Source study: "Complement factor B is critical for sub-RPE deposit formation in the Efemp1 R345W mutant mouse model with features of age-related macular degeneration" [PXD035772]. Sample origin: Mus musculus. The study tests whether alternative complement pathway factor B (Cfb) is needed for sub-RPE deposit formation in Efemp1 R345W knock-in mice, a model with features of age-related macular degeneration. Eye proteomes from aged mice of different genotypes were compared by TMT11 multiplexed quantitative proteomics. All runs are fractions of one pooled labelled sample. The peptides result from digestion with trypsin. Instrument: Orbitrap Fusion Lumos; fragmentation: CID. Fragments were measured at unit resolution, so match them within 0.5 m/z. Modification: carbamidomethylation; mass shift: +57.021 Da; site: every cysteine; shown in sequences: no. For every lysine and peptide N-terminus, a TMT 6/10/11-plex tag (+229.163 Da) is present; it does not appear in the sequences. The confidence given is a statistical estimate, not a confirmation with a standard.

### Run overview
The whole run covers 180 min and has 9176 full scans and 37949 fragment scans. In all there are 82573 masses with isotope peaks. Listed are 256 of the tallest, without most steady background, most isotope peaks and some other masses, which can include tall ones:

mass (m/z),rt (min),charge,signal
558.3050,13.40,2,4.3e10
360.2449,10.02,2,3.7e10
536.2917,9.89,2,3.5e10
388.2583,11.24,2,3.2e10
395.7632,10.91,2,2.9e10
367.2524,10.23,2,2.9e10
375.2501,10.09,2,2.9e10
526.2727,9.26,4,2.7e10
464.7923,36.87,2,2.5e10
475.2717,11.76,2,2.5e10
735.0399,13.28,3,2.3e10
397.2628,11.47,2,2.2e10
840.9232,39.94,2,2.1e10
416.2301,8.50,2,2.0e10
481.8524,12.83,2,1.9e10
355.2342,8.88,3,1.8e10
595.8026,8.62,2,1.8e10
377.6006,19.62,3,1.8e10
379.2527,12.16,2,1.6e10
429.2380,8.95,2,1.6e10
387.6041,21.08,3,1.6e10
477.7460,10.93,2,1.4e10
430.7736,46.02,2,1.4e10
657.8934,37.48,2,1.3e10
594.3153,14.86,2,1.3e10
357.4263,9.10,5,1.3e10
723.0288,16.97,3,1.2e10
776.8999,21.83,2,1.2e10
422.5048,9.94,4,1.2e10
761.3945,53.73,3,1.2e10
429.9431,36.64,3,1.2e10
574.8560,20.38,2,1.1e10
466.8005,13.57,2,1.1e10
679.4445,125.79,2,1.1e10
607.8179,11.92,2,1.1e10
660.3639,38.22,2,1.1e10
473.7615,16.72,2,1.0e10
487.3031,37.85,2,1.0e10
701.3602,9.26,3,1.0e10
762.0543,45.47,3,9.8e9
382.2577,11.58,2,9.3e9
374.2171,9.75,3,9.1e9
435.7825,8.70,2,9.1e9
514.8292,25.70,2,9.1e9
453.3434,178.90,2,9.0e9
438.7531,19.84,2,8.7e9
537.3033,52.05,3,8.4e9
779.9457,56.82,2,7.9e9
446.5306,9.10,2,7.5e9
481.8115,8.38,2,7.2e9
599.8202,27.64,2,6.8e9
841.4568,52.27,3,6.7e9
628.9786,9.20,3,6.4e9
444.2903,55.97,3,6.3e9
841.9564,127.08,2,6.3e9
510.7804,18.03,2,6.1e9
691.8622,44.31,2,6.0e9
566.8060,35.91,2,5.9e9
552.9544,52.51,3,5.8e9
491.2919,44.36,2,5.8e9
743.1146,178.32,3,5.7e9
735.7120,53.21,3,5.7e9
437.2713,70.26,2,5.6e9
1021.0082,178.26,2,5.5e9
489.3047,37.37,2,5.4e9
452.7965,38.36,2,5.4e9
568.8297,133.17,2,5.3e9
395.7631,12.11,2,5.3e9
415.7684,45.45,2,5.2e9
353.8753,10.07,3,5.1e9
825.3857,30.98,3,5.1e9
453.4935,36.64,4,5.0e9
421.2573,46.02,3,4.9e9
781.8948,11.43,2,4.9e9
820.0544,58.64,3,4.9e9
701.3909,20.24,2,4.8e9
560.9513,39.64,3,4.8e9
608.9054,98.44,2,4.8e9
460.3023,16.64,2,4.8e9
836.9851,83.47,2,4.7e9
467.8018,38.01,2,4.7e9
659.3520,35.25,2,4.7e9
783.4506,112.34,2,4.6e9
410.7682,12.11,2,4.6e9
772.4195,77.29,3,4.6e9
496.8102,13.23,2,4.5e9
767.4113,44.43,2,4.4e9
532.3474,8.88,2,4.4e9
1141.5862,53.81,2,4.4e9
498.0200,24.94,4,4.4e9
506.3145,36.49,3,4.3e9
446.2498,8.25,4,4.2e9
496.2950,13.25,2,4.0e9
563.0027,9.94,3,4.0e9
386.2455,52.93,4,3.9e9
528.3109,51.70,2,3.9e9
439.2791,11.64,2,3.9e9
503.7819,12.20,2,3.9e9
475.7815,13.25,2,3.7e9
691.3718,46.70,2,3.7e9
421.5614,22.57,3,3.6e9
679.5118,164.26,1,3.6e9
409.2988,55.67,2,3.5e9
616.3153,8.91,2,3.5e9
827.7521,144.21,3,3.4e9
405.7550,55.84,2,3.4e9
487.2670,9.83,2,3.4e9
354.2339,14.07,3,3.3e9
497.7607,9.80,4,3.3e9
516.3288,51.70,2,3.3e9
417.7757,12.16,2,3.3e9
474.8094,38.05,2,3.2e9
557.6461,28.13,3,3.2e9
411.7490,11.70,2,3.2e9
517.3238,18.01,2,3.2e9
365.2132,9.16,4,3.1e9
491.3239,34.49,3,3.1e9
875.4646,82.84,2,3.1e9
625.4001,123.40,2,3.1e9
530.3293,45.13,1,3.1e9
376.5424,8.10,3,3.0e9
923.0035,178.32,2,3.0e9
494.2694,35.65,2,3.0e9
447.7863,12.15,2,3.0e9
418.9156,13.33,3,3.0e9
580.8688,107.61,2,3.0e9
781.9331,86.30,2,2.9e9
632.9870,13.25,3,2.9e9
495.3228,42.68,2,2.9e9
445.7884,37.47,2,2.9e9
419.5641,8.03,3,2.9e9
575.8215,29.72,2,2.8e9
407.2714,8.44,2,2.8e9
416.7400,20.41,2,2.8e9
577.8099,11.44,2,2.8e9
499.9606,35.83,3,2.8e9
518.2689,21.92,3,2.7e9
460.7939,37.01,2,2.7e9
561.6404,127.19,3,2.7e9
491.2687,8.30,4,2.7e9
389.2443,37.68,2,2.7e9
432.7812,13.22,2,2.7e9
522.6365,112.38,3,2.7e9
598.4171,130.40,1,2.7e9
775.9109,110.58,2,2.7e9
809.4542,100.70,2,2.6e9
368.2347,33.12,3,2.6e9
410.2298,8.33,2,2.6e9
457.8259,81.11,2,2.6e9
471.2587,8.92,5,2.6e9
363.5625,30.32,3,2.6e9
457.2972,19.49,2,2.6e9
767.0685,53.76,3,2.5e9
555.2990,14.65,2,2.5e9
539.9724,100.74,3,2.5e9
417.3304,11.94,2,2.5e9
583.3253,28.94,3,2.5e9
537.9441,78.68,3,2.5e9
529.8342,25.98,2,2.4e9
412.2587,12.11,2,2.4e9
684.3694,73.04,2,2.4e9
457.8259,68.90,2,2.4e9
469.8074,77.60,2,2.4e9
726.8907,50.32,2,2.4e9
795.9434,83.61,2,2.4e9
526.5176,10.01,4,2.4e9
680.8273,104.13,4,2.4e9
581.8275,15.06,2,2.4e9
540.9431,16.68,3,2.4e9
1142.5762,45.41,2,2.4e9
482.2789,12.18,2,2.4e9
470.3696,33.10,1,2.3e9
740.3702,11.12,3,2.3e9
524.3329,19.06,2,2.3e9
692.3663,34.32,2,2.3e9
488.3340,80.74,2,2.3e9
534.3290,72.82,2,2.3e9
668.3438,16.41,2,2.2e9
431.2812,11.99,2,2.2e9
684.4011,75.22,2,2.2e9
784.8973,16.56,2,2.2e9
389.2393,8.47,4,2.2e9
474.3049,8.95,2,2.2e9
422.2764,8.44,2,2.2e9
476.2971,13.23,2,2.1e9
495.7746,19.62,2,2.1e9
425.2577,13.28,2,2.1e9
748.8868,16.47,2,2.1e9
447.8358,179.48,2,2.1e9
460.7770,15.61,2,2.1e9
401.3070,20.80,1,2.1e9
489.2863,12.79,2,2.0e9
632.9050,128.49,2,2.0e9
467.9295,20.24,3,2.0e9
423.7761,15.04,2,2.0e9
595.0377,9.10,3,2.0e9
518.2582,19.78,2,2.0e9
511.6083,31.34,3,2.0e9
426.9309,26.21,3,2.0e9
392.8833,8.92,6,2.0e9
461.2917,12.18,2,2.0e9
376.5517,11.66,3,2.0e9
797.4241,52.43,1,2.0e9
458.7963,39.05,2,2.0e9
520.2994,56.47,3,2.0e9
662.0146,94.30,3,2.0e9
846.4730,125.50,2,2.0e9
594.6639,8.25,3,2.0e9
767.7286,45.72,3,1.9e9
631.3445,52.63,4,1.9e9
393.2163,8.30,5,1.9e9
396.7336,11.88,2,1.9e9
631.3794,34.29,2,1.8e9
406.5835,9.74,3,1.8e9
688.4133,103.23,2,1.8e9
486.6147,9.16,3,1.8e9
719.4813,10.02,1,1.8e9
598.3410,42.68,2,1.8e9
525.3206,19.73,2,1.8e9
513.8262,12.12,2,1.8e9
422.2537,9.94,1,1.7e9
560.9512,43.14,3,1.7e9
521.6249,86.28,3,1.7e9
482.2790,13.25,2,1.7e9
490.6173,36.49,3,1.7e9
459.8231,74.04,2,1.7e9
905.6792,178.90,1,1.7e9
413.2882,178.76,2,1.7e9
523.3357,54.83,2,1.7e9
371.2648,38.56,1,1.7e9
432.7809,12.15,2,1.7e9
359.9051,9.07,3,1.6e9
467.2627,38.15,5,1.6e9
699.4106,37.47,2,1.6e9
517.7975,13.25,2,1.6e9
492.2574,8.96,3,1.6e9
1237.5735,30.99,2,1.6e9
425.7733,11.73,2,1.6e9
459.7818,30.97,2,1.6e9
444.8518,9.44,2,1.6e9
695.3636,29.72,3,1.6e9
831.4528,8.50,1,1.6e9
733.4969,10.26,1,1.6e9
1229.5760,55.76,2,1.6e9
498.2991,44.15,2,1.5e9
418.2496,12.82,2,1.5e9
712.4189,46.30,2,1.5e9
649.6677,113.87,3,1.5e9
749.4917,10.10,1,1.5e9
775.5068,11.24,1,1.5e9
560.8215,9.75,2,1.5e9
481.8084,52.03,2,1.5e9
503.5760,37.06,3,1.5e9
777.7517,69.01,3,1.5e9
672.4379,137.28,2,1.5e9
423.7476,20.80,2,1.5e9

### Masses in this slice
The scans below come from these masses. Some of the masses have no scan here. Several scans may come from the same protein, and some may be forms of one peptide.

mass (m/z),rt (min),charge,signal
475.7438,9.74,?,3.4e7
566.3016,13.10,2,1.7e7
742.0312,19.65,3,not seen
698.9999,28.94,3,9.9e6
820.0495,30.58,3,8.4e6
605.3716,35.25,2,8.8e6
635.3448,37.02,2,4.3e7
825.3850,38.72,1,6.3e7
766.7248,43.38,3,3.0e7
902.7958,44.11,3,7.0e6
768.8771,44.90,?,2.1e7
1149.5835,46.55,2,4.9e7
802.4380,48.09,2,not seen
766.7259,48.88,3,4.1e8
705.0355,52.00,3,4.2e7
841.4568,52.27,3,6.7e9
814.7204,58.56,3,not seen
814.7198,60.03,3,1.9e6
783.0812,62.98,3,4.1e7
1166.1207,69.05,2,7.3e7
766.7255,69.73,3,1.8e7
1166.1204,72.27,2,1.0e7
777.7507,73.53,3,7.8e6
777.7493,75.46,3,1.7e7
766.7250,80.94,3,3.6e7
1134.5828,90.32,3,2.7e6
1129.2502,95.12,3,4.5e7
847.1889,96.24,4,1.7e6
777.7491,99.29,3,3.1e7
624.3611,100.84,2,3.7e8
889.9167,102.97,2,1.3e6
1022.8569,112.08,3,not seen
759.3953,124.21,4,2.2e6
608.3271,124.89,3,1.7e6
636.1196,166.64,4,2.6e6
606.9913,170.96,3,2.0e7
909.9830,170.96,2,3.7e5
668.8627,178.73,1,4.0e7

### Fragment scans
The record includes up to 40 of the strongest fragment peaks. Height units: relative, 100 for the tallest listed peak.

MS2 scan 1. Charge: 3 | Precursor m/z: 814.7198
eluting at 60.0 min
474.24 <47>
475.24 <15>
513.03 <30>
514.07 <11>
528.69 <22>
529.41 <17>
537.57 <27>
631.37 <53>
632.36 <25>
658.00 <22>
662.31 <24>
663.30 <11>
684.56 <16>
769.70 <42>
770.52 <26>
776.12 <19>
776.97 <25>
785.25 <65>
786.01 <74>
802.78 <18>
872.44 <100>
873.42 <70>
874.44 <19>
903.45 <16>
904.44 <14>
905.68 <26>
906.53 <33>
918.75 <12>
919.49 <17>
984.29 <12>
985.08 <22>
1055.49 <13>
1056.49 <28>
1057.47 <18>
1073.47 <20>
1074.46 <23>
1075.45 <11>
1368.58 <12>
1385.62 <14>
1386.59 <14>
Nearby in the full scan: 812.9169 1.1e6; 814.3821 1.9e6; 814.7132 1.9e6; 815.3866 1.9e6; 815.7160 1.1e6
Sequence: GDTGAP(+15.99)GAPGSQGAP(+15.99)GLQGMP(+15.99)GER, 0.30; GDTGAP(+15.99)GAP(+15.99)GSQGAPGLQGMP(+15.99)GER, 0.10
The site of the modification is ambiguous.
From: Collagen alpha-1(I) chain (Col1a1, P11087), if the peptide is right
What each peak is, assuming the first:
474.24  y4
631.37  b5
632.36  b5 iso1
662.31  y6
663.30  y6 iso1
776.97  y16-H2O 2+
786.01  y16 2+
872.44  b8
873.42  b8 iso1
903.45  y8
906.53  y19 2+
919.49  b19 2+
985.08  b20 2+
1055.49  y10-H2O
1056.49  y10-NH3
1057.47  y10-NH3 iso1
1073.47  y10

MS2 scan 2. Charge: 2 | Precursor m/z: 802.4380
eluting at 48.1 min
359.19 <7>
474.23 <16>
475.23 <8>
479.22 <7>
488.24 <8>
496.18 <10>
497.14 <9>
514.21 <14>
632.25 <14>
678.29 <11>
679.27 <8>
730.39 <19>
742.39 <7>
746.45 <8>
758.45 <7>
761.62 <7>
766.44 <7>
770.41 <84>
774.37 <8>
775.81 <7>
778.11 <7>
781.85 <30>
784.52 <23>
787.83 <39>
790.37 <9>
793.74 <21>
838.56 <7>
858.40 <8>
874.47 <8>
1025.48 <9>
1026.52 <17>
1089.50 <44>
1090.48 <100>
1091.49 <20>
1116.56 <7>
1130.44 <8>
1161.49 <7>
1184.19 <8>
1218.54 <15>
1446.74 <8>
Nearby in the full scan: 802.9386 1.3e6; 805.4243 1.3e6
Sequence: EELEQNAQGK, 0.90
From: Cardiomyopathy-associated protein 5 (Cmya5, Q70KF4)
What each peak is:
488.24  b2
632.25  y4
730.39  b4
746.45  y5
793.74  precursor-H2O 2+
858.40  b5
874.47  y6
1025.48  b7-H2O
1026.52  b7-NH3
1116.56  y8

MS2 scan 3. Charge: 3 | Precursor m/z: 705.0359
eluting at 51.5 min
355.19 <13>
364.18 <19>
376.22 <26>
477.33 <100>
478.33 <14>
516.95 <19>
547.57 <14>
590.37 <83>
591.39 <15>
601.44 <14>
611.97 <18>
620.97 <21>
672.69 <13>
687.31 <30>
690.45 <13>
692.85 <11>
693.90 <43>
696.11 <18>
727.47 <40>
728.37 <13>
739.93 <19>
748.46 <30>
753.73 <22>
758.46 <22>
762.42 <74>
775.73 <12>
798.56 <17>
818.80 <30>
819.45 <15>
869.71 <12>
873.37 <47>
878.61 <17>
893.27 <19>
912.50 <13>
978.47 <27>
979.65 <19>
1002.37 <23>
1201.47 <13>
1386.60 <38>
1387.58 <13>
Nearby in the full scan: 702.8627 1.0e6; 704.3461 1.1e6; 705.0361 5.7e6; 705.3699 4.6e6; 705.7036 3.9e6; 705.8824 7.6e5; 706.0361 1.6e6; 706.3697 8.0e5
Sequence: QAEEADEQANAHLTK, 0.99
From: Myosin-3 (Myh3, P13541)
What each peak is:
364.18  y4 2+
376.22  y1
477.33  y2
478.33  y2 iso1
590.37  y3
591.39  y3 iso1
601.44  b9 2+
611.97  y9-H2O 2+
620.97  y9 2+
687.31  b4
693.90  b11 2+
727.47  y4
728.37  y4 iso1
758.46  b5
762.42  b12 2+
798.56  y5
818.80  b13 2+
869.71  b14 2+ or y14-H2O 2+
873.37  b6
878.61  y14 2+
912.50  y6
1002.37  b7
1201.47  b9
1386.60  b11
1387.58  b11 iso1

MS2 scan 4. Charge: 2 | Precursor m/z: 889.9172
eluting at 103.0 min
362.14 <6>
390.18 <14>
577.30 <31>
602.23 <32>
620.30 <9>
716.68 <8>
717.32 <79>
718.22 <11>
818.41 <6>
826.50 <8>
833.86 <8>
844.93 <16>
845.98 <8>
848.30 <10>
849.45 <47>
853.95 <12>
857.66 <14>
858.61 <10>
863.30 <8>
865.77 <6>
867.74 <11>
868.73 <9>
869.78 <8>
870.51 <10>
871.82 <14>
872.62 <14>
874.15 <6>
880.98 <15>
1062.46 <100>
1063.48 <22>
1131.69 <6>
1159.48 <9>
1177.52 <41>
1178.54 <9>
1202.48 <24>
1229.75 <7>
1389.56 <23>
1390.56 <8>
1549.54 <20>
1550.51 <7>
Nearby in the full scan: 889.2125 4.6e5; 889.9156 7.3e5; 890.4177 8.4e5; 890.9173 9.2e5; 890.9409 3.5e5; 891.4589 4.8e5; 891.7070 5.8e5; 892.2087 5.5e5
Sequence: CPDN(+0.98)TLGVDCIER, 0.99
From: Nidogen-1 (Nid1, P10493)
What each peak is:
362.14  a1
390.18  b1
577.30  y4
602.23  b3
717.32  b4
718.22  b4 iso1
818.41  b5
848.30  y7
880.98  precursor-H2O 2+
1062.46  y9
1063.48  y9 iso1
1159.48  y10-H2O
1177.52  y10
1178.54  y10 iso1
1202.48  b9
1389.56  y12
1390.56  y12 iso1

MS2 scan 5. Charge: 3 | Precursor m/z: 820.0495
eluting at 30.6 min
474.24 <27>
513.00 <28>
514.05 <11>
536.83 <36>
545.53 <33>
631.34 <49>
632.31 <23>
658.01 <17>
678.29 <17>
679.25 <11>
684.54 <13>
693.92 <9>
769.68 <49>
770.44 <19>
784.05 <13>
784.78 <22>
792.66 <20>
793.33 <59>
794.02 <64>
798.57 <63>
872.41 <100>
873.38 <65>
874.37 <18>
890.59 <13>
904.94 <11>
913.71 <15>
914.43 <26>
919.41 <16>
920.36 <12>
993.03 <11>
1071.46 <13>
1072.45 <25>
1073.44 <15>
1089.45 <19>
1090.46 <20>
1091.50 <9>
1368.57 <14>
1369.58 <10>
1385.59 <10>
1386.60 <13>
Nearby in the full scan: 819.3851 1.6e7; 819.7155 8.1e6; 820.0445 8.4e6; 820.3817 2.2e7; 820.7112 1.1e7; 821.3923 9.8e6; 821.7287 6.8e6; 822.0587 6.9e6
Sequence: GDTGAP(+15.99)GAPGSQGAP(+15.99)GLQGM(+15.99)P(+15.99)GER, 0.30; GDTGAP(+15.99)GAP(+15.99)GSQGAPGLQGM(+15.99)P(+15.99)GER, 0.10
The site of the modification is ambiguous.
From: Collagen alpha-1(I) chain (Col1a1, P11087), if the peptide is right
What each peak is, assuming the first:
474.24  y4
545.53  y10 2+
631.34  b5
632.31  b5 iso1
678.29  y6
794.02  y16 2+
872.41  b8
873.38  b8 iso1
914.43  y19 2+
919.41  y8
920.36  y8 iso1
993.03  b20 2+
1071.46  y10-H2O
1072.45  y10-NH3
1073.44  y10-NH3 iso1
1089.45  y10

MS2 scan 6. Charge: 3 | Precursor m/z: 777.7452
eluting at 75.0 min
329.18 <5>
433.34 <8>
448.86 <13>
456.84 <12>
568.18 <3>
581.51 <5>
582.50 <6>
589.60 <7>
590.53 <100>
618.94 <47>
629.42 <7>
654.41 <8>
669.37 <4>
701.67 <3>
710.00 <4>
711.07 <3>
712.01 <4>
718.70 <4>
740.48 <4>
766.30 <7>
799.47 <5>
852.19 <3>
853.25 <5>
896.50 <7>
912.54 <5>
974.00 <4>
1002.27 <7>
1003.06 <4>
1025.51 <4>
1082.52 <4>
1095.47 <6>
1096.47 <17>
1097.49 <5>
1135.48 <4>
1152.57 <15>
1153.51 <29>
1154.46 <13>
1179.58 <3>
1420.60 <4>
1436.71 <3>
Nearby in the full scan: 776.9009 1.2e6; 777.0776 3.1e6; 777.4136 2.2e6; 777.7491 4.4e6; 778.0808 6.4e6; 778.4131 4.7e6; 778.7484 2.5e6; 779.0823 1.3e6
Sequence: VGP(+15.99)P(+15.99)GPSGNAGPP(+15.99)GP(+15.99)P(+15.99)GPVGK, 0.25; VGPP(+15.99)GP(+15.99)SGNAGPP(+15.99)GP(+15.99)P(+15.99)GPVGK, 0.05
The site of the modification is ambiguous.
From: Collagen alpha-1(I) chain (Col1a1, P11087), if the peptide is right
What each peak is, assuming the first:
329.18  b1
433.34  y2
456.84  y7 2+
590.53  y10 2+
618.94  y11 2+
629.42  y4
654.41  y12 2+
766.30  b6
799.47  y6
912.54  y7
1002.27  y20 2+
1082.52  y9
1095.47  b10
1152.57  b11
1179.58  y10

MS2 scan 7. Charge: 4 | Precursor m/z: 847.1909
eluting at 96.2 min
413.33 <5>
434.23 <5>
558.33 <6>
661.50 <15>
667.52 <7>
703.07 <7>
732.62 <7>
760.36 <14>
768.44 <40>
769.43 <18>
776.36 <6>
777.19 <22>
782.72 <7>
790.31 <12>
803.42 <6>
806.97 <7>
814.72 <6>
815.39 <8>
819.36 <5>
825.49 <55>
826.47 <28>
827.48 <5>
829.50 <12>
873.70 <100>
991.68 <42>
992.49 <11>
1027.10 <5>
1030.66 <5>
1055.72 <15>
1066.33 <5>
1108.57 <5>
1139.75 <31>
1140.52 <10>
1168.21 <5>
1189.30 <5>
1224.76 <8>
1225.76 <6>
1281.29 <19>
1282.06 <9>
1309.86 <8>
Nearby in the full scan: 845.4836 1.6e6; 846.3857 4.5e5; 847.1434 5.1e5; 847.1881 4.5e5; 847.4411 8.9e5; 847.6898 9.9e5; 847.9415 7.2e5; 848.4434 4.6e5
Sequence: GLTGPIGP(+15.99)P(+15.99)GPAGAP(+15.99)GDKGEAGPSGPP(+15.99)GP(+15.99)TGAR, 0.10; GLTGPIGP(+15.99)P(+15.99)GPAGAP(+15.99)GDKGEAGPSGP(+15.99)P(+15.99)GPTGAR, 0.05; GLTGP(+15.99)IGPP(+15.99)GPAGAP(+15.99)GDKGEAGP(+15.99)SGPP(+15.99)GPTGAR, 0.05
The site of the modification is ambiguous.
From: Collagen alpha-1(I) chain (Col1a1, P11087), if the peptide is right
What each peak is, assuming the first:
558.33  b4
661.50  y19 3+ or y15-H2O 2+
760.36  y23 3+
768.44  b6
769.43  b6 iso1
825.49  b7
826.47  b7 iso1
873.70  y27 3+
991.68  y19 2+
1027.10  y20 2+
1055.72  y21 2+
1108.57  b10
1139.75  y23 2+
1168.21  y24 2+
1224.76  y25 2+
1281.29  y26 2+
1309.86  y27 2+

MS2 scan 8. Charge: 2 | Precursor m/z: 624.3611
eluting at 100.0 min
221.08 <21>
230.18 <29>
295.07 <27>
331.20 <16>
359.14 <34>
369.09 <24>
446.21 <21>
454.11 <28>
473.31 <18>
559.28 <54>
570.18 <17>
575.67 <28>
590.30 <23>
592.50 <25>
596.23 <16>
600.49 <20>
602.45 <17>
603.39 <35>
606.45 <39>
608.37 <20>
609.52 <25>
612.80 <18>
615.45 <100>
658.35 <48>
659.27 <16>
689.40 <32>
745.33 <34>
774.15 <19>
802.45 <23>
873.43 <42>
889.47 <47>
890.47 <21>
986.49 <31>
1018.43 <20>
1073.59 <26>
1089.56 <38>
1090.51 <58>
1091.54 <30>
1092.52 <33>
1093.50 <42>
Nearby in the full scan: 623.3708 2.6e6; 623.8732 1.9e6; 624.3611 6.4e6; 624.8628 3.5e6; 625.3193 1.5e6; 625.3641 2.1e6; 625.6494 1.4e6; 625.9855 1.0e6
Sequence: ESIVSQLSR, 0.99
From: Myosin-3 (Myh3, P13541)
What each peak is:
331.20  a1
359.14  b1
446.21  b2
559.28  b3
590.30  y5
615.45  precursor-H2O 2+
658.35  b4
659.27  b4 iso1
689.40  y6
745.33  b5
802.45  y7
873.43  b6
889.47  y8
890.47  y8 iso1
986.49  b7
1073.59  b8

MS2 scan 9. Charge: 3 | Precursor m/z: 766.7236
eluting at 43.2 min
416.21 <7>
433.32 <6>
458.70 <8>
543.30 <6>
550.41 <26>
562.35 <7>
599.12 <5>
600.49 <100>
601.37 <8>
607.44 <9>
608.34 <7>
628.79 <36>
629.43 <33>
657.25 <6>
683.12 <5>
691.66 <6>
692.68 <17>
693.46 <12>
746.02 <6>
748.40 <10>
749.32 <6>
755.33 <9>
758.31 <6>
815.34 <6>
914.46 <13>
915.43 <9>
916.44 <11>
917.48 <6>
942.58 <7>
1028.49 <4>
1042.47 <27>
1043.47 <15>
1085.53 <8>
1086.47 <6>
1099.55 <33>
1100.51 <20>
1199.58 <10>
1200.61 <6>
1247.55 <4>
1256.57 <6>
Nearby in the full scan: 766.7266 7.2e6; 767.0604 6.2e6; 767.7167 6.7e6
Sequence: GEP(+15.99)GATGVQGP(+15.99)P(+15.99)GPAGEEGK, 0.65
From: Collagen alpha-1(I) chain (Col1a1, P11087), if the peptide is right
What each peak is:
433.32  y2
458.70  y7 2+
550.41  b10 2+
562.35  y3
600.49  y10 2+
628.79  y11 2+
657.25  b5
692.68  y12 2+
748.40  y5
758.31  b6
815.34  b7
914.46  b8
915.43  b8 iso1
916.44  y7
917.48  y7 iso1
1042.47  b9
1043.47  b9 iso1
1099.55  b10
1100.51  b10 iso1
1199.58  y10
1200.61  y10 iso1
1256.57  y11

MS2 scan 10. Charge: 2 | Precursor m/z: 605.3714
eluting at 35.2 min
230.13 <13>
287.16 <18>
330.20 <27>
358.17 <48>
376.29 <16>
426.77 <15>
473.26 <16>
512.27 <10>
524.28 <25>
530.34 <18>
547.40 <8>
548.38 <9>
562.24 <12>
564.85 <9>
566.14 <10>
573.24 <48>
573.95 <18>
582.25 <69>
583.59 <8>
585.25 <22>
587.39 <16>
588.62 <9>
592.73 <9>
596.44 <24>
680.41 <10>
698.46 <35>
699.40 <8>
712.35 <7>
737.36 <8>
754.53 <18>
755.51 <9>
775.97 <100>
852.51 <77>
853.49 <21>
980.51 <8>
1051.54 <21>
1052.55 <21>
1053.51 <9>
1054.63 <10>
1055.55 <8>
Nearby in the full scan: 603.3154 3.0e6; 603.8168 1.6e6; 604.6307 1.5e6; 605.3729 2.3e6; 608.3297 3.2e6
Sequence: GAPGPAGPK, 0.99
From: Collagen alpha-1(I) chain (Col1a1, P11087)
What each peak is:
287.16  b1
330.20  a2
358.17  b2
376.29  y1
426.77  y7 2+
473.26  y2
512.27  b4
530.34  y3
596.44  precursor-H2O 2+
680.41  b6
698.46  y5
699.40  y5 iso1
737.36  b7
852.51  y7
853.49  y7 iso1

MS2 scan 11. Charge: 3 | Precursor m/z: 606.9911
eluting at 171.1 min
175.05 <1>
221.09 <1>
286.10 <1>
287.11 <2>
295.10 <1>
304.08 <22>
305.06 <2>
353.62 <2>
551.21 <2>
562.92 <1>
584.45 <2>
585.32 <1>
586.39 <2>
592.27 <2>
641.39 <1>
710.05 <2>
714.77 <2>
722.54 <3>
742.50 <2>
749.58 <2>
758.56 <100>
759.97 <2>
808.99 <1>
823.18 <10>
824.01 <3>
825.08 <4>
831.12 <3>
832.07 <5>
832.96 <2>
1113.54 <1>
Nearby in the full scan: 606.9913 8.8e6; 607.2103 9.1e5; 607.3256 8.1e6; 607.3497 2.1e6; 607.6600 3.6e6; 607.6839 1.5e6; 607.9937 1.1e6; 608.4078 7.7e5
Sequence: AGLLGTLEEMRDER, 0.99
From: Myosin-3 (Myh3, P13541)
What each peak is:
304.08  y2
722.54  y12-H2O 2+
758.56  b12 2+
823.18  b13 2+

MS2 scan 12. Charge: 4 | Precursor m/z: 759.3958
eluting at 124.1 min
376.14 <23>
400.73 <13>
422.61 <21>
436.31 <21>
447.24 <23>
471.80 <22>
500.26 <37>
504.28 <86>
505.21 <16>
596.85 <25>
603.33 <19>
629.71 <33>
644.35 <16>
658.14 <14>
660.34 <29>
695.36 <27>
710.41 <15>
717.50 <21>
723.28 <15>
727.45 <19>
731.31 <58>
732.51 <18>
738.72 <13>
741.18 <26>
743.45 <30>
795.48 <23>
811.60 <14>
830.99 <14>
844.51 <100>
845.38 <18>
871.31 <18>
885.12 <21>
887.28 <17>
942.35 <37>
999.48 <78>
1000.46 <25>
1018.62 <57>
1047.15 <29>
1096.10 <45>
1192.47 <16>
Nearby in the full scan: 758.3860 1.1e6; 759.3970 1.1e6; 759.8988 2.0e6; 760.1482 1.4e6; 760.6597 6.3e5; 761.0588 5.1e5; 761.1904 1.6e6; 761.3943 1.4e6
Sequence: GNDGAVGAAGPP(+15.99)GPTGPTGPP(+15.99)GFP(+15.99)GAVGAK, 0.20; GNDGAVGAAGP(+15.99)PGPTGPTGPP(+15.99)GFP(+15.99)GAVGAK, 0.10
The site of the modification is ambiguous.
From: Collagen alpha-1(I) chain (Col1a1, P11087), if the peptide is right
What each peak is, assuming the first:
376.14  y1
422.61  y7 2+
447.24  y2
500.26  b10 2+
504.28  y3
505.21  y3 iso1
603.33  y4
629.71  y11 2+
644.35  b5
731.31  y6
732.51  y6 iso1
743.45  b6
844.51  y7
845.38  y7 iso1
871.31  b8
885.12  y17 2+
942.35  b9
999.48  b10
1000.46  b10 iso1
1018.62  y20 2+
1047.15  y21 2+
1096.10  b23 2+
1192.47  b12-NH3

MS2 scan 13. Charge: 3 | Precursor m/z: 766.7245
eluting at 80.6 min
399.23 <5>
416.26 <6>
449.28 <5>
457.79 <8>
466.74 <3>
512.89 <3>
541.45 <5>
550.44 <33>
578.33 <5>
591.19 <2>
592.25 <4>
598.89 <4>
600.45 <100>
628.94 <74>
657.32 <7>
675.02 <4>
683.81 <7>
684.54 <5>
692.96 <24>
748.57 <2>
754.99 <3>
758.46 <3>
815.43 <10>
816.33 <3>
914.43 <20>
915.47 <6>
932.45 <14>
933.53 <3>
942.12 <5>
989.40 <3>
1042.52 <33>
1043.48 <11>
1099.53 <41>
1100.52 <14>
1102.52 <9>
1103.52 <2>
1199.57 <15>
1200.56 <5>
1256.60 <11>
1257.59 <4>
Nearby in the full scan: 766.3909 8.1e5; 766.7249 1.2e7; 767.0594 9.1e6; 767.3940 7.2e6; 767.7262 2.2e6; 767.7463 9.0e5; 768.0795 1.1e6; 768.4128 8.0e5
Sequence: GEP(+15.99)GATGVQGPP(+15.99)GP(+15.99)AGEEGK, 0.70
From: Collagen alpha-1(I) chain (Col1a1, P11087), if the peptide is right
What each peak is:
466.74  y7 2+
541.45  b10-H2O 2+
550.44  b10 2+
598.89  b11 2+
600.45  y10 2+
628.94  y11 2+
657.32  b5
692.96  y12 2+
758.46  b6
815.43  b7
816.33  b7 iso1
914.43  b8
932.45  y7
942.12  y18 2+
989.40  y8
1042.52  b9
1043.48  b9 iso1
1099.53  b10
1100.52  b10 iso1
1102.52  y9
1103.52  y9 iso1
1199.57  y10
1200.56  y10 iso1
1256.60  y11
1257.59  y11 iso1

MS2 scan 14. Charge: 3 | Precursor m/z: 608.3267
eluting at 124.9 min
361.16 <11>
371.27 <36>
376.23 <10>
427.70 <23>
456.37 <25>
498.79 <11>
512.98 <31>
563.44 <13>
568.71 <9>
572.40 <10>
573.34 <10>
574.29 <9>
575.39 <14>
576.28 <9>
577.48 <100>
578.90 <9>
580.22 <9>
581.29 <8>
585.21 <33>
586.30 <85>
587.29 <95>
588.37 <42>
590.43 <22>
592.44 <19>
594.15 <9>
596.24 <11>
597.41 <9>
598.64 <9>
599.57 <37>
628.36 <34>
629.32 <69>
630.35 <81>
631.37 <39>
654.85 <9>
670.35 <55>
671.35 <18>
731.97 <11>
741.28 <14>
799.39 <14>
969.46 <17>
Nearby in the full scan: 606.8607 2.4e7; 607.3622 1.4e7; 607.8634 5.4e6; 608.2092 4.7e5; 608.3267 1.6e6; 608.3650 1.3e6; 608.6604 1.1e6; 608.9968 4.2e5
Sequence: CTLHLGLEPPDSVR, 0.99
From: Cardiomyopathy-associated protein 5 (Cmya5, Q70KF4)
What each peak is:
361.16  y3
371.27  b4 2+
427.70  b5 2+
456.37  b6 2+
512.98  b7 2+
573.34  y5
577.48  b8 2+
586.30  b3-H2O
670.35  y6
671.35  y6 iso1
731.97  b11 2+
741.28  b4
799.39  y7
969.46  y9

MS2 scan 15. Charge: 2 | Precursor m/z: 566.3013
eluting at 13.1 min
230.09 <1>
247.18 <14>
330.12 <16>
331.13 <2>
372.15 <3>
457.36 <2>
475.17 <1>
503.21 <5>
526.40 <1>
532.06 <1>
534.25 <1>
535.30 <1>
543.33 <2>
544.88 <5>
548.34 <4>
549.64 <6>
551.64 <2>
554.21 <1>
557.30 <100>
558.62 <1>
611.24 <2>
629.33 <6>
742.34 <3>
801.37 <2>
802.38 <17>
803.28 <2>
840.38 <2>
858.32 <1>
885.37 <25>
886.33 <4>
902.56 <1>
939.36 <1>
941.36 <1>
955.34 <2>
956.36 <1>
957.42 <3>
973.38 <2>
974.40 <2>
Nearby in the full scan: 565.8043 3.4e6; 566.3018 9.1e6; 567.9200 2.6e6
Sequence: GSEGP(+15.99)QGVR, 0.65
From: Collagen alpha-1(I) chain (Col1a1, P11087), if the peptide is right
What each peak is:
503.21  b3
557.30  precursor-H2O 2+
629.33  y6
801.37  b6
957.42  b8

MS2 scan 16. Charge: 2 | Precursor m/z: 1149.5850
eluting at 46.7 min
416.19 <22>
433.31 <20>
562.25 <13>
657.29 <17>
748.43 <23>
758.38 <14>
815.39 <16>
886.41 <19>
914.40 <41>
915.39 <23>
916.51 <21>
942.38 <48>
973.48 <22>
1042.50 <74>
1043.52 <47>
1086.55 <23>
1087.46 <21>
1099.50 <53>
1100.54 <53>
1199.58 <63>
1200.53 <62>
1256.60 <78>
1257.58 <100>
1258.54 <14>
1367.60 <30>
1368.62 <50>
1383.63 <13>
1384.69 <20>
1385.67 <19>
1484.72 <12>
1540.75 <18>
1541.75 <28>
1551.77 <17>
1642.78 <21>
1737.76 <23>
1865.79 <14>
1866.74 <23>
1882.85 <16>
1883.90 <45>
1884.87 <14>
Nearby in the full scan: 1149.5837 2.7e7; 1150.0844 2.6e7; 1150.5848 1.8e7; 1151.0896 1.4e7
Sequence: GEP(+15.99)GATGVQGP(+15.99)P(+15.99)GPAGEEGK, 0.70
From: Collagen alpha-1(I) chain (Col1a1, P11087), if the peptide is right
What each peak is:
416.19  b2
433.31  y2
562.25  y3
657.29  b5
748.43  y5
758.38  b6
815.39  b7
886.41  a8
914.40  b8
915.39  b8 iso1
916.51  y7
942.38  y18 2+
973.48  y8
1042.50  b9
1043.52  b9 iso1
1086.55  y9
1099.50  b10
1199.58  y10
1256.60  y11
1367.60  y12-NH3
1384.69  y12
1385.67  y12 iso1
1540.75  y14
1865.79  b18
1882.85  y18

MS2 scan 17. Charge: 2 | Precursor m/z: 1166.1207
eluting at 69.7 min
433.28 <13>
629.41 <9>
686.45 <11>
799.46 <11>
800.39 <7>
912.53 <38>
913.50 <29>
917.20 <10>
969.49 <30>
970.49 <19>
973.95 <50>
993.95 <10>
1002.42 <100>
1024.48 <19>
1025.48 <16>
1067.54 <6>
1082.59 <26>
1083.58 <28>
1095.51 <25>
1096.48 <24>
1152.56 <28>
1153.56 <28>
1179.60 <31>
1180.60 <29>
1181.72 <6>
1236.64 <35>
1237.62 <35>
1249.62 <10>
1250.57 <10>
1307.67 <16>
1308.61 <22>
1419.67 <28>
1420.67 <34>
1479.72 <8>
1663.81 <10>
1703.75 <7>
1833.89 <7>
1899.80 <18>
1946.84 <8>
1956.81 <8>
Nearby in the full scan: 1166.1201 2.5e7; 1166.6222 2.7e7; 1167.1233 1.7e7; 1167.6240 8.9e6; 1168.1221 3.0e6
Sequence: VGP(+15.99)P(+15.99)GPSGNAGPP(+15.99)GP(+15.99)P(+15.99)GPVGK, 0.45; VGPP(+15.99)GP(+15.99)SGNAGPP(+15.99)GP(+15.99)P(+15.99)GPVGK, 0.20
The site of the modification is ambiguous.
From: Collagen alpha-1(I) chain (Col1a1, P11087), if the peptide is right
What each peak is, assuming the first:
433.28  y2
629.41  y4
686.45  y5
799.46  y6
800.39  y6 iso1
912.53  y7
917.20  y18 2+
969.49  y8
970.49  y8 iso1
973.95  y19 2+
1002.42  y20 2+
1024.48  b9
1067.54  a10
1082.59  y9
1095.51  b10
1152.56  b11
1179.60  y10
1180.60  y10 iso1
1236.64  y11
1249.62  b12
1307.67  y12
1419.67  b14

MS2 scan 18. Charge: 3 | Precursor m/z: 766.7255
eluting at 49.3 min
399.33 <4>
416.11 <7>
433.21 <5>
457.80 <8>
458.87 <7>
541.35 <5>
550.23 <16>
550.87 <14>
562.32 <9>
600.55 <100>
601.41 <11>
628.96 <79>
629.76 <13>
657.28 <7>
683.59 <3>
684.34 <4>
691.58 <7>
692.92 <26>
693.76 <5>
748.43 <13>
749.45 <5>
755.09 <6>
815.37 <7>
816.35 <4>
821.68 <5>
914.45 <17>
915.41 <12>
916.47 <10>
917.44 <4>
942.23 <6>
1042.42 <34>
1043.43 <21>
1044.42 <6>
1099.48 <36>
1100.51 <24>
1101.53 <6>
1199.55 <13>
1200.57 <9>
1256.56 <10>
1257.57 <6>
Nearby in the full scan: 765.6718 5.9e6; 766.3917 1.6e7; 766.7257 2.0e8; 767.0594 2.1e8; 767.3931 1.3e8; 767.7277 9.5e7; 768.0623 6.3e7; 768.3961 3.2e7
Sequence: GEP(+15.99)GATGVQGP(+15.99)P(+15.99)GPAGEEGK, 0.65; GEP(+15.99)GATGVQGPP(+15.99)GP(+15.99)AGEEGK, 0.05
The site of the modification is ambiguous.
From: Collagen alpha-1(I) chain (Col1a1, P11087), if the peptide is right
What each peak is, assuming the first:
416.11  b2
433.21  y2
541.35  b10-H2O 2+
550.23  b10 2+
562.32  y3
600.55  y10 2+
628.96  y11 2+
657.28  b5
692.92  y12 2+
748.43  y5
749.45  y5 iso1
815.37  b7
816.35  b7 iso1
914.45  b8
915.41  b8 iso1
916.47  y7
917.44  y7 iso1
1042.42  b9
1043.43  b9 iso1
1099.48  b10
1100.51  b10 iso1
1199.55  y10
1200.57  y10 iso1
1256.56  y11
1257.57  y11 iso1

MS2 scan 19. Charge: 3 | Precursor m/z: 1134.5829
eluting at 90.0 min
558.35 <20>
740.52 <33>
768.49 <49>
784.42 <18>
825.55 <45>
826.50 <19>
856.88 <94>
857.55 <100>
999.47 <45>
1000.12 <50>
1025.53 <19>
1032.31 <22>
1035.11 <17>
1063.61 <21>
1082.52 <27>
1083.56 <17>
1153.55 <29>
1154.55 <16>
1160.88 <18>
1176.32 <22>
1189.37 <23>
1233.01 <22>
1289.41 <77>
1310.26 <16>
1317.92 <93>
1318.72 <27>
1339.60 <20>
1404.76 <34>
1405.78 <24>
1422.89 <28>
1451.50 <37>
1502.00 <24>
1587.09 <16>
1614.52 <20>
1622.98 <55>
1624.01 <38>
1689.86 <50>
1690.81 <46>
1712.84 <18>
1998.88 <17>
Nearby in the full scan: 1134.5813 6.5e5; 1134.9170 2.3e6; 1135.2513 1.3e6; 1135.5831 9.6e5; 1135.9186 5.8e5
Sequence: not identified

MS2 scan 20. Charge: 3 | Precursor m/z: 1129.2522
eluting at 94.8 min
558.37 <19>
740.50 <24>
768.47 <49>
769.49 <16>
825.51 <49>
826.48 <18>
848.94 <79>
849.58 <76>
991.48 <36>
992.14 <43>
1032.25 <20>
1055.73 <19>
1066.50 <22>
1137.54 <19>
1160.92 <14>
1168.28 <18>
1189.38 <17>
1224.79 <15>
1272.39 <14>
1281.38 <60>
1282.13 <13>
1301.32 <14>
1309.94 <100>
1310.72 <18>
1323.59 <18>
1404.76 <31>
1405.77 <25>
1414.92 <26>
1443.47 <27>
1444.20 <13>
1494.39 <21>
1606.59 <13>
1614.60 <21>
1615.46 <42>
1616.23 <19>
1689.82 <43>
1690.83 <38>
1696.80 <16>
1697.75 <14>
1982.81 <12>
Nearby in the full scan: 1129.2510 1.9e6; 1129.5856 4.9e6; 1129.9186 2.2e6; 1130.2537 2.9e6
Sequence: no confident match

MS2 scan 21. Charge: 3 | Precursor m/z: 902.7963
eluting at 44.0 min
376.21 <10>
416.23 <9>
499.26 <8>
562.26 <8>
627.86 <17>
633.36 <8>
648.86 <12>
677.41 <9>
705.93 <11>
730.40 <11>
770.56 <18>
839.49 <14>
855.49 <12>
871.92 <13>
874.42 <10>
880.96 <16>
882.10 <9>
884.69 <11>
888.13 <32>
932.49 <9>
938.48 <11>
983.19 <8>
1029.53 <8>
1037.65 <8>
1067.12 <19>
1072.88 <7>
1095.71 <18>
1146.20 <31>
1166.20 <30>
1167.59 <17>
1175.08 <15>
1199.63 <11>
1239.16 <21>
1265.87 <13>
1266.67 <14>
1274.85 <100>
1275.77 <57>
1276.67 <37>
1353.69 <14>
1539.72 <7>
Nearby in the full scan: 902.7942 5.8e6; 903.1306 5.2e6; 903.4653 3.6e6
Sequence: unidentified

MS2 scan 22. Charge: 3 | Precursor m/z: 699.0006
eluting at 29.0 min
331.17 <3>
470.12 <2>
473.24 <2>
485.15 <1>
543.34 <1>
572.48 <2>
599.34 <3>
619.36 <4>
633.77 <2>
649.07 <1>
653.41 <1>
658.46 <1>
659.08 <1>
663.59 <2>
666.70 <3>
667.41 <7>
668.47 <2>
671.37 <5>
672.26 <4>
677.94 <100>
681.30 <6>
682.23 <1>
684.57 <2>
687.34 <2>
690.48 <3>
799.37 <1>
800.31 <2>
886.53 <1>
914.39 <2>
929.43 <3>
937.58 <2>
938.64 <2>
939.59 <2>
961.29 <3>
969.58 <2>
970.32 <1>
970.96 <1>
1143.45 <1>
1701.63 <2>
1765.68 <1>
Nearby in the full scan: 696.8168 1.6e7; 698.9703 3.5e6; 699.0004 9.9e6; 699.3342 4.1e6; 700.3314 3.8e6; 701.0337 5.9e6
Sequence: GAGQQQSQEMM(+15.99)EVDRR, 0.45; GAGQQQSQEM(+15.99)MEVDRR, 0.45
The site of the modification is ambiguous.
From: Protein phosphatase 1 regulatory subunit 7 (Ppp1r7, Q3UM45)
What each peak is, assuming the first:
331.17  y2
543.34  b4
572.48  b9 2+
671.37  b5
961.29  b15 2+

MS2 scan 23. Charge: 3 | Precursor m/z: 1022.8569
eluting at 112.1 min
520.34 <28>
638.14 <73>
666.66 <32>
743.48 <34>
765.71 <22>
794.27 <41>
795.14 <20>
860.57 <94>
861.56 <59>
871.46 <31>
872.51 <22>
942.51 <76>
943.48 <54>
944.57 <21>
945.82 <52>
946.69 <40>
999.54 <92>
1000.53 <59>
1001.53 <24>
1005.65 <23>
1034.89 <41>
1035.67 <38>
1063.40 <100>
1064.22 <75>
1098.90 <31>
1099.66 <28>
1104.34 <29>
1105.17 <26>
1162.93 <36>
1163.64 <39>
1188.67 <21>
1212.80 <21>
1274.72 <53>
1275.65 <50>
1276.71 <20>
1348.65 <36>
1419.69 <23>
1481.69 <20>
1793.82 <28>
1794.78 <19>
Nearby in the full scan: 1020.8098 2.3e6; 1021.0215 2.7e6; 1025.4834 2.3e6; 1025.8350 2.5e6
Sequence: GNDGAVGAAGPP(+15.99)GP(+15.99)TGPTGP(+15.99)P(+15.99)GFP(+15.99)GAVGAK, 0.15; GNDGAVGAAGP(+15.99)P(+15.99)GPTGPTGP(+15.99)P(+15.99)GFP(+15.99)GAVGAK, 0.15
The site of the modification is ambiguous.
From: Collagen alpha-1(I) chain (Col1a1, P11087), if the peptide is right
What each peak is, assuming the first:
638.14  y11 2+
666.66  y12 2+
743.48  b6
765.71  y14 2+
794.27  y15 2+
871.46  b8
872.51  b8 iso1
942.51  b9
943.48  b9 iso1
999.54  b10
1000.53  b10 iso1
1034.89  y20 2+
1063.40  y21 2+
1098.90  y22 2+
1162.93  y24 2+
1274.72  y11
1275.65  y11 iso1

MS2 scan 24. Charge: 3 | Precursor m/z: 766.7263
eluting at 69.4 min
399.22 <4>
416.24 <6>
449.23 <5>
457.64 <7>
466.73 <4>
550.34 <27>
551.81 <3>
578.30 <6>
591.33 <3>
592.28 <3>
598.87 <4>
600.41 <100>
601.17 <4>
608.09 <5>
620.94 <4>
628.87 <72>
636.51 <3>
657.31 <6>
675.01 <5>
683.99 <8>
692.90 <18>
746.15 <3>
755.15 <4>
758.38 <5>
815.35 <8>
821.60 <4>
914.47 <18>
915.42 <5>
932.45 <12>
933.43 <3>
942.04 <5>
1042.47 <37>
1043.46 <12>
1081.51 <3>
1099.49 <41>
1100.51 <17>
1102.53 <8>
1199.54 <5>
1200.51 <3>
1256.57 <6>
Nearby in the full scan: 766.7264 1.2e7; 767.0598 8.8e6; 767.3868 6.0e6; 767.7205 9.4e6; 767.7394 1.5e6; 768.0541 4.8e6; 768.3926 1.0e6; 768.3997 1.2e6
Sequence: unidentified

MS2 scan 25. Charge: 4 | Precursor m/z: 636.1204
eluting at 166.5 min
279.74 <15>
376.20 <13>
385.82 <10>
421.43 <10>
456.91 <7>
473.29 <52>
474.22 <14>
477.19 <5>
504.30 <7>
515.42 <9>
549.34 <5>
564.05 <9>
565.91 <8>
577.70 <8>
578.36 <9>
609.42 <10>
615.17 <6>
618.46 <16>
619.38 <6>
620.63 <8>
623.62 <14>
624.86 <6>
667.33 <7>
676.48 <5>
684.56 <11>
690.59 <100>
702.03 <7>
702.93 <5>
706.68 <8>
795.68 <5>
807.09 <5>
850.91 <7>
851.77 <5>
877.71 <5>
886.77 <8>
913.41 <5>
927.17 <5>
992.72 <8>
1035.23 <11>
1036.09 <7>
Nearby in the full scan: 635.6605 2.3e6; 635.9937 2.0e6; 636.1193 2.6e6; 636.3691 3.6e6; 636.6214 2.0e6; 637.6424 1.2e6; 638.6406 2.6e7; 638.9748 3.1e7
Sequence: RGDVLAAW(+31.99)SGIRPLVTDPK, 0.90
From: Glycerol-3-phosphate dehydrogenase, mitochondrial (Gpd2, Q64521)
What each peak is:
279.74  b3 2+
376.20  y1
385.82  b5 2+
421.43  b6 2+
456.91  b7 2+
473.29  y2
474.22  y2 iso1
515.42  b12 3+
565.91  b8 2+
609.42  b9 2+
618.46  b15 3+
690.59  b17 3+
706.68  y11 2+
850.91  y13 2+
886.77  y14 2+
927.17  b15 2+
992.72  y16 2+
1035.23  b17 2+

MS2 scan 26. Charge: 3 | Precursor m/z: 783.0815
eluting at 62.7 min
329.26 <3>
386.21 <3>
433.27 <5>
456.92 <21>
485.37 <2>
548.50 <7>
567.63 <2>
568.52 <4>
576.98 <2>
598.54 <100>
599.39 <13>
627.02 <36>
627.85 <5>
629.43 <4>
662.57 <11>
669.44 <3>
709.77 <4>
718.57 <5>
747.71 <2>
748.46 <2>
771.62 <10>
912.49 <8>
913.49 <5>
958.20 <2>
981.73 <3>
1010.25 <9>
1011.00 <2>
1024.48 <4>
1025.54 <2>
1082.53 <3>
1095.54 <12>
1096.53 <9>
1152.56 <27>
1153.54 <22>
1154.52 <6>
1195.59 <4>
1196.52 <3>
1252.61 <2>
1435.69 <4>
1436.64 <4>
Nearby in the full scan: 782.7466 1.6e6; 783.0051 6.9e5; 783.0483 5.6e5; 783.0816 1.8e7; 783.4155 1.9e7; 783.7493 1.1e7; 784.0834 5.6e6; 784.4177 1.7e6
Sequence: VGP(+15.99)P(+15.99)GPSGNAGP(+15.99)P(+15.99)GP(+15.99)P(+15.99)GPVGK, 0.45; VGPP(+15.99)GP(+15.99)SGNAGP(+15.99)P(+15.99)GP(+15.99)P(+15.99)GPVGK, 0.20; VGP(+15.99)P(+15.99)GPSGNAGP(+15.99)P(+15.99)GPP(+15.99)GP(+15.99)VGK, 0.05
The site of the modification is ambiguous.
From: Collagen alpha-1(I) chain (Col1a1, P11087), if the peptide is right
What each peak is, assuming the first:
329.26  b1
386.21  b2
433.27  y2
456.92  y7 2+
485.37  y8 2+
548.50  b10 2+
576.98  b11 2+
598.54  y10 2+
627.02  y11 2+
629.43  y4
662.57  y12 2+
718.57  b14 2+
912.49  y7
913.49  y7 iso1
981.73  y19 2+
1010.25  y20 2+
1024.48  b9
1025.54  b9 iso1
1082.53  y9
1095.54  b10
1096.53  b10 iso1
1152.56  b11
1153.54  b11 iso1
1195.59  y10
1196.52  y10 iso1
1252.61  y11
1435.69  b14
1436.64  b14 iso1

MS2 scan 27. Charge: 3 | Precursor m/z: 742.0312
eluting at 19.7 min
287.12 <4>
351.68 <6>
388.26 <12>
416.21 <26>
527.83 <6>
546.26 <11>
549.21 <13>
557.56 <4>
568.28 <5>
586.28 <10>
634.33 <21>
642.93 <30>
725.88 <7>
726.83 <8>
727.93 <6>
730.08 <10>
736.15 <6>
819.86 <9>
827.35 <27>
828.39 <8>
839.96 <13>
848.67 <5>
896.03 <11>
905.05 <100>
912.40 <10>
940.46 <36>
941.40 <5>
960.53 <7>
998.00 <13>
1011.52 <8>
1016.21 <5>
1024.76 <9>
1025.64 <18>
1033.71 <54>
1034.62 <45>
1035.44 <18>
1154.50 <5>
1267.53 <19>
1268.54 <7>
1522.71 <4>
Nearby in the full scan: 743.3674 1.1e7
Sequence: GEP(+15.99)GPSGLP(+15.99)GP(+15.99)P(+15.99)GERGGP(+15.99)GSR, 0.75
From: Collagen alpha-1(I) chain (Col1a1, P11087), if the peptide is right
What each peak is:
287.12  b1
351.68  y7 2+
388.26  a2
416.21  b2
546.26  y6
549.21  y11-NH3 2+ or y11-H2O 2+
557.56  y11 2+
568.28  b4-H2O
586.28  b4 or y12 2+
642.93  y13 2+
736.15  precursor-H2O 3+
819.86  y17 2+
827.35  b7
828.39  b7 iso1
839.96  b15 2+
848.67  y18 2+
896.03  y19-H2O 2+
905.05  y19 2+
912.40  a8
940.46  b8
941.40  b8 iso1
960.53  y20-H2O 2+
1025.64  b20 2+
1154.50  y12-NH3
1267.53  y13-NH3
1268.54  y13-NH3 iso1
1522.71  b14

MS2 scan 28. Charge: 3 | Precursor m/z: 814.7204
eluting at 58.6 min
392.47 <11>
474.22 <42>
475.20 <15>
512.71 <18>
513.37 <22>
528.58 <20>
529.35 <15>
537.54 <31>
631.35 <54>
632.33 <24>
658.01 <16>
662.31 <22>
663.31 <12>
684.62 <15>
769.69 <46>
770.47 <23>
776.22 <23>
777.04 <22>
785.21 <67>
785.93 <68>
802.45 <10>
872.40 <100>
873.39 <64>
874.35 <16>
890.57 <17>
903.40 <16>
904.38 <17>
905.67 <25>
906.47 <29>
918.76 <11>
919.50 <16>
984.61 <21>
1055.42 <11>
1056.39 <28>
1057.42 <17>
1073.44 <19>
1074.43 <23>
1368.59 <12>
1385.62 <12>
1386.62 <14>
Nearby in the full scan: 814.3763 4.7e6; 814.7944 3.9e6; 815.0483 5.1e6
Sequence: GDTGAP(+15.99)GAP(+15.99)GSQGAPGLQGMP(+15.99)GER, 0.25; GDTGAP(+15.99)GAPGSQGAP(+15.99)GLQGMP(+15.99)GER, 0.10
The site of the modification is ambiguous.
From: Collagen alpha-1(I) chain (Col1a1, P11087), if the peptide is right
What each peak is, assuming the first:
474.22  y4
475.20  y4 iso1
631.35  b5
632.33  b5 iso1
658.01  b13 2+
662.31  y6
663.31  y6 iso1
785.93  y16 2+
872.40  b8
873.39  b8 iso1
903.40  y8
906.47  y19 2+
919.50  b19 2+
1368.59  b14-NH3
1385.62  b14

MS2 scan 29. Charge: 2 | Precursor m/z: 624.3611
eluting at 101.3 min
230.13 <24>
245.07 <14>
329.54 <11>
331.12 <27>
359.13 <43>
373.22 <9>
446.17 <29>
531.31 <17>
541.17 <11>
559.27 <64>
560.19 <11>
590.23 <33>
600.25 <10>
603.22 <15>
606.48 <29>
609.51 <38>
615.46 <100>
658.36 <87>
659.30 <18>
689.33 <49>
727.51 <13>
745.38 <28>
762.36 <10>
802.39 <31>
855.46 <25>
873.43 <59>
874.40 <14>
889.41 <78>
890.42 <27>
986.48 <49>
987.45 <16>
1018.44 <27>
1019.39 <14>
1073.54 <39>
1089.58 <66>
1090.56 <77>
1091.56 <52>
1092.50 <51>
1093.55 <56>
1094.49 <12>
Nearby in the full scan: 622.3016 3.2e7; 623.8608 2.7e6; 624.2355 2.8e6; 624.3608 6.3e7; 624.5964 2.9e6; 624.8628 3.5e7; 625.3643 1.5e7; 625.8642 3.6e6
The same precursor as scan 8. Recurring here: that scan's b5, b6, b7, b8, y5, y6, y7 and y8.
Sequence: ESIVSQLSR, 0.99
From: Myosin-3 (Myh3, P13541)
What each peak is:
245.07  y2-NH3
331.12  a1
359.13  b1
446.17  b2
531.31  a3
541.17  b3-H2O
559.27  b3
560.19  b3 iso1
590.23  y5
615.46  precursor-H2O 2+
658.36  b4
659.30  b4 iso1
689.33  y6
745.38  b5
802.39  y7
855.46  b6-H2O
873.43  b6
874.40  b6 iso1
889.41  y8
890.42  y8 iso1
986.48  b7
987.45  b7 iso1
1073.54  b8

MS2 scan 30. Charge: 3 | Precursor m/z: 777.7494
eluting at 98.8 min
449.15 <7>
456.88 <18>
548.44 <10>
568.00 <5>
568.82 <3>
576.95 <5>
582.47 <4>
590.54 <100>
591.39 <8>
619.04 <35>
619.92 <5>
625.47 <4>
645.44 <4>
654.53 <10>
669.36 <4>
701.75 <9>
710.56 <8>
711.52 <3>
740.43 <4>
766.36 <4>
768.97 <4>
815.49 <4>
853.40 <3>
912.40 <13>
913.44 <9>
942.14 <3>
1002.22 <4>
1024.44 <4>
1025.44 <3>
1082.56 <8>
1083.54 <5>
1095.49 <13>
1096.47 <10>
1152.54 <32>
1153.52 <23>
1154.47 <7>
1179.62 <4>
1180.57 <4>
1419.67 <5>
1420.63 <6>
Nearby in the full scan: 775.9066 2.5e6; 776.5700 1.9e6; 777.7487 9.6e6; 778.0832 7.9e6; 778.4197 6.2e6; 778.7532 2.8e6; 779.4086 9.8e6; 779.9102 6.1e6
Sequence: not identified

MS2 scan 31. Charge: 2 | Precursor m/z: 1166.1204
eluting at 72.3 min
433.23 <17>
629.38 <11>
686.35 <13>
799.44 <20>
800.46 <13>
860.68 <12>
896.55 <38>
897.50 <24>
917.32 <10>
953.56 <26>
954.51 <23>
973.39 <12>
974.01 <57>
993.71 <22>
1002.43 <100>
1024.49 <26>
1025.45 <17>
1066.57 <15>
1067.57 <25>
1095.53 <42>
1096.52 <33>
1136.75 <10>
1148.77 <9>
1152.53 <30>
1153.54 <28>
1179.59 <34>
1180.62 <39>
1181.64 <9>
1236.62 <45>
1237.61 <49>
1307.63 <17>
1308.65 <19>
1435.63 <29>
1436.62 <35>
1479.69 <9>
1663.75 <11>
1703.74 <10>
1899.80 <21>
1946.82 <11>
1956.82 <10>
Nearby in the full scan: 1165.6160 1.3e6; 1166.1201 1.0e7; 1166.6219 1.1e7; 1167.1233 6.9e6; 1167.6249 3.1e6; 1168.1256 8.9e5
Sequence: VGP(+15.99)P(+15.99)GPSGNAGP(+15.99)P(+15.99)GPP(+15.99)GPVGK, 0.60; VGPP(+15.99)GP(+15.99)SGNAGP(+15.99)P(+15.99)GPP(+15.99)GPVGK, 0.25
The site of the modification is ambiguous.
From: Collagen alpha-1(I) chain (Col1a1, P11087)
What each peak is, assuming the first:
433.23  y2
629.38  y4
686.35  y5
799.44  y6
860.68  y17 2+
896.55  y7
897.50  y7 iso1
917.32  y18 2+
953.56  y8
973.39  y19 2+
1002.43  y20 2+
1024.49  b9
1025.45  b9 iso1
1066.57  y9
1067.57  a10
1095.53  b10
1096.52  b10 iso1
1152.53  b11
1179.59  y10
1236.62  y11
1237.61  a12
1307.63  y12
1435.63  b14

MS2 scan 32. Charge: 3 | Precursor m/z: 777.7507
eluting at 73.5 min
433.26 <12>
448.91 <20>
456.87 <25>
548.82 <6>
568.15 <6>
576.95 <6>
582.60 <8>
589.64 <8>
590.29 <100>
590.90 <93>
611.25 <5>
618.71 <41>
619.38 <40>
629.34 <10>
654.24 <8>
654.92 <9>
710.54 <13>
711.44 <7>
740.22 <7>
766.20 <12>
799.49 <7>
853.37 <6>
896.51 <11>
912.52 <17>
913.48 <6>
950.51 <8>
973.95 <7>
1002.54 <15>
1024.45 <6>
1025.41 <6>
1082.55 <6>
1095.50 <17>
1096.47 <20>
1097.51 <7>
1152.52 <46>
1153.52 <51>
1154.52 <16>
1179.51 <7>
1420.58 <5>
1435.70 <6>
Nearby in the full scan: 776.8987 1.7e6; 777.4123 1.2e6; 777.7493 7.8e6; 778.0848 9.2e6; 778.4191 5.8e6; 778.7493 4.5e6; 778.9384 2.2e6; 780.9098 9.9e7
Sequence: VGPP(+15.99)GP(+15.99)SGNAGPP(+15.99)GP(+15.99)P(+15.99)GPVGK, 0.35; VGP(+15.99)P(+15.99)GPSGNAGPP(+15.99)GP(+15.99)P(+15.99)GPVGK, 0.30
The site of the modification is ambiguous.
From: Collagen alpha-1(I) chain (Col1a1, P11087), if the peptide is right
What each peak is, assuming the first:
433.26  y2
456.87  y7 2+
576.95  b11 2+
590.29  y10 2+
618.71  y11 2+
629.34  y4
654.24  y12 2+
710.54  b14 2+
799.49  y6
853.37  b7
912.52  y7
913.48  y7 iso1
973.95  y19 2+
1024.45  b9
1082.55  y9
1095.50  b10
1152.52  b11
1179.51  y10

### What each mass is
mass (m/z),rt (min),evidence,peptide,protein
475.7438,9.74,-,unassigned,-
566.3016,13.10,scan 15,GSEGP(+15.99)QGVR (uncertain),"Col1a1, if the peptide is right"
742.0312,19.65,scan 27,GEP(+15.99)GPSGLP(+15.99)GP(+15.99)P(+15.99)GERGGP(+15.99)GSR (uncertain),"Col1a1, if the peptide is right"
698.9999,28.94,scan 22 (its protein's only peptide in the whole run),GAGQQQSQEMM(+15.99)EVDRR (site uncertain),Ppp1r7 (rests on one peptide)
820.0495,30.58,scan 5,GDTGAP(+15.99)GAPGSQGAP(+15.99)GLQGM(+15.99)P(+15.99)GER (only a guess),"Col1a1, if the peptide is right"
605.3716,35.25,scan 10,GAPGPAGPK,Col1a1
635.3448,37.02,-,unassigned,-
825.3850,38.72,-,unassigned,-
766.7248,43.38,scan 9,GEP(+15.99)GATGVQGP(+15.99)P(+15.99)GPAGEEGK (uncertain),"Col1a1, if the peptide is right"
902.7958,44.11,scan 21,unassigned,-
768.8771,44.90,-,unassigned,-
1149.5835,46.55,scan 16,GEP(+15.99)GATGVQGP(+15.99)P(+15.99)GPAGEEGK (uncertain),"Col1a1, if the peptide is right"
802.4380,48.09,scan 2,EELEQNAQGK,Cmya5
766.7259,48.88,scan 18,GEP(+15.99)GATGVQGP(+15.99)P(+15.99)GPAGEEGK (uncertain),"Col1a1, if the peptide is right"
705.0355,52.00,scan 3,QAEEADEQANAHLTK,Myh3
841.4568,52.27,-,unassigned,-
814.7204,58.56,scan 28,GDTGAP(+15.99)GAP(+15.99)GSQGAPGLQGMP(+15.99)GER (only a guess),"Col1a1, if the peptide is right"
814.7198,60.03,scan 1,GDTGAP(+15.99)GAPGSQGAP(+15.99)GLQGMP(+15.99)GER (only a guess),"Col1a1, if the peptide is right"
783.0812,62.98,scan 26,VGP(+15.99)P(+15.99)GPSGNAGP(+15.99)P(+15.99)GP(+15.99)P(+15.99)GPVGK (only a guess),"Col1a1, if the peptide is right"
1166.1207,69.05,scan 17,VGP(+15.99)P(+15.99)GPSGNAGPP(+15.99)GP(+15.99)P(+15.99)GPVGK (only a guess),"Col1a1, if the peptide is right"
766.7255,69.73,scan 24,unassigned,-
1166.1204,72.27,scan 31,VGP(+15.99)P(+15.99)GPSGNAGP(+15.99)P(+15.99)GPP(+15.99)GPVGK (site uncertain),Col1a1
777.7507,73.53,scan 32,VGPP(+15.99)GP(+15.99)SGNAGPP(+15.99)GP(+15.99)P(+15.99)GPVGK (only a guess),"Col1a1, if the peptide is right"
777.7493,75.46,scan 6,VGP(+15.99)P(+15.99)GPSGNAGPP(+15.99)GP(+15.99)P(+15.99)GPVGK (only a guess),"Col1a1, if the peptide is right"
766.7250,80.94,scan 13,GEP(+15.99)GATGVQGPP(+15.99)GP(+15.99)AGEEGK (uncertain),"Col1a1, if the peptide is right"
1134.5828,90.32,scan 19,unassigned,-
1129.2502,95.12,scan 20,unassigned,-
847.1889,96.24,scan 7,GLTGPIGP(+15.99)P(+15.99)GPAGAP(+15.99)GDKGEAGPSGPP(+15.99)GP(+15.99)TGAR (only a guess),"Col1a1, if the peptide is right"
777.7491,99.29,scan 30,unassigned,-
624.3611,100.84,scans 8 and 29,ESIVSQLSR,Myh3
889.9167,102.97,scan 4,CPDN(+0.98)TLGVDCIER,Nid1
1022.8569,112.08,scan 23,GNDGAVGAAGPP(+15.99)GP(+15.99)TGPTGP(+15.99)P(+15.99)GFP(+15.99)GAVGAK (only a guess),"Col1a1, if the peptide is right"
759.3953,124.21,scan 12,GNDGAVGAAGPP(+15.99)GPTGPTGPP(+15.99)GFP(+15.99)GAVGAK (only a guess),"Col1a1, if the peptide is right"
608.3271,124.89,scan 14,CTLHLGLEPPDSVR,Cmya5
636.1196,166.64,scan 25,RGDVLAAW(+31.99)SGIRPLVTDPK,Gpd2
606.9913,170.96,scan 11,AGLLGTLEEMRDER,Myh3
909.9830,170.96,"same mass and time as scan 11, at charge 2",AGLLGTLEEMRDER,Myh3
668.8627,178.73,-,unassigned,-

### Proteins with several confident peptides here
- Scans 2 and 14: 2 peptides of Cardiomyopathy-associated protein 5 (Cmya5, Q70KF4). These scans cover residues 389-398 and 3724-3737 of its 3739 residues.
- Scans 3, 8, 11 and 29: 3 peptides of Myosin-3 (Myh3, P13541). These scans cover residues 768-781, 1296-1304 and 1882-1896 of its 1940 residues.
- Scans 10 and 31: 2 peptides of Collagen alpha-1(I) chain (Col1a1, P11087). These scans cover residues 501-509 and 872-892 of its 1453 residues. Scans 1, 5, 6, 7, 9, 12, 13, 15, 16, 17, 18, 23, 26, 27, 28 and 32 may belong here too.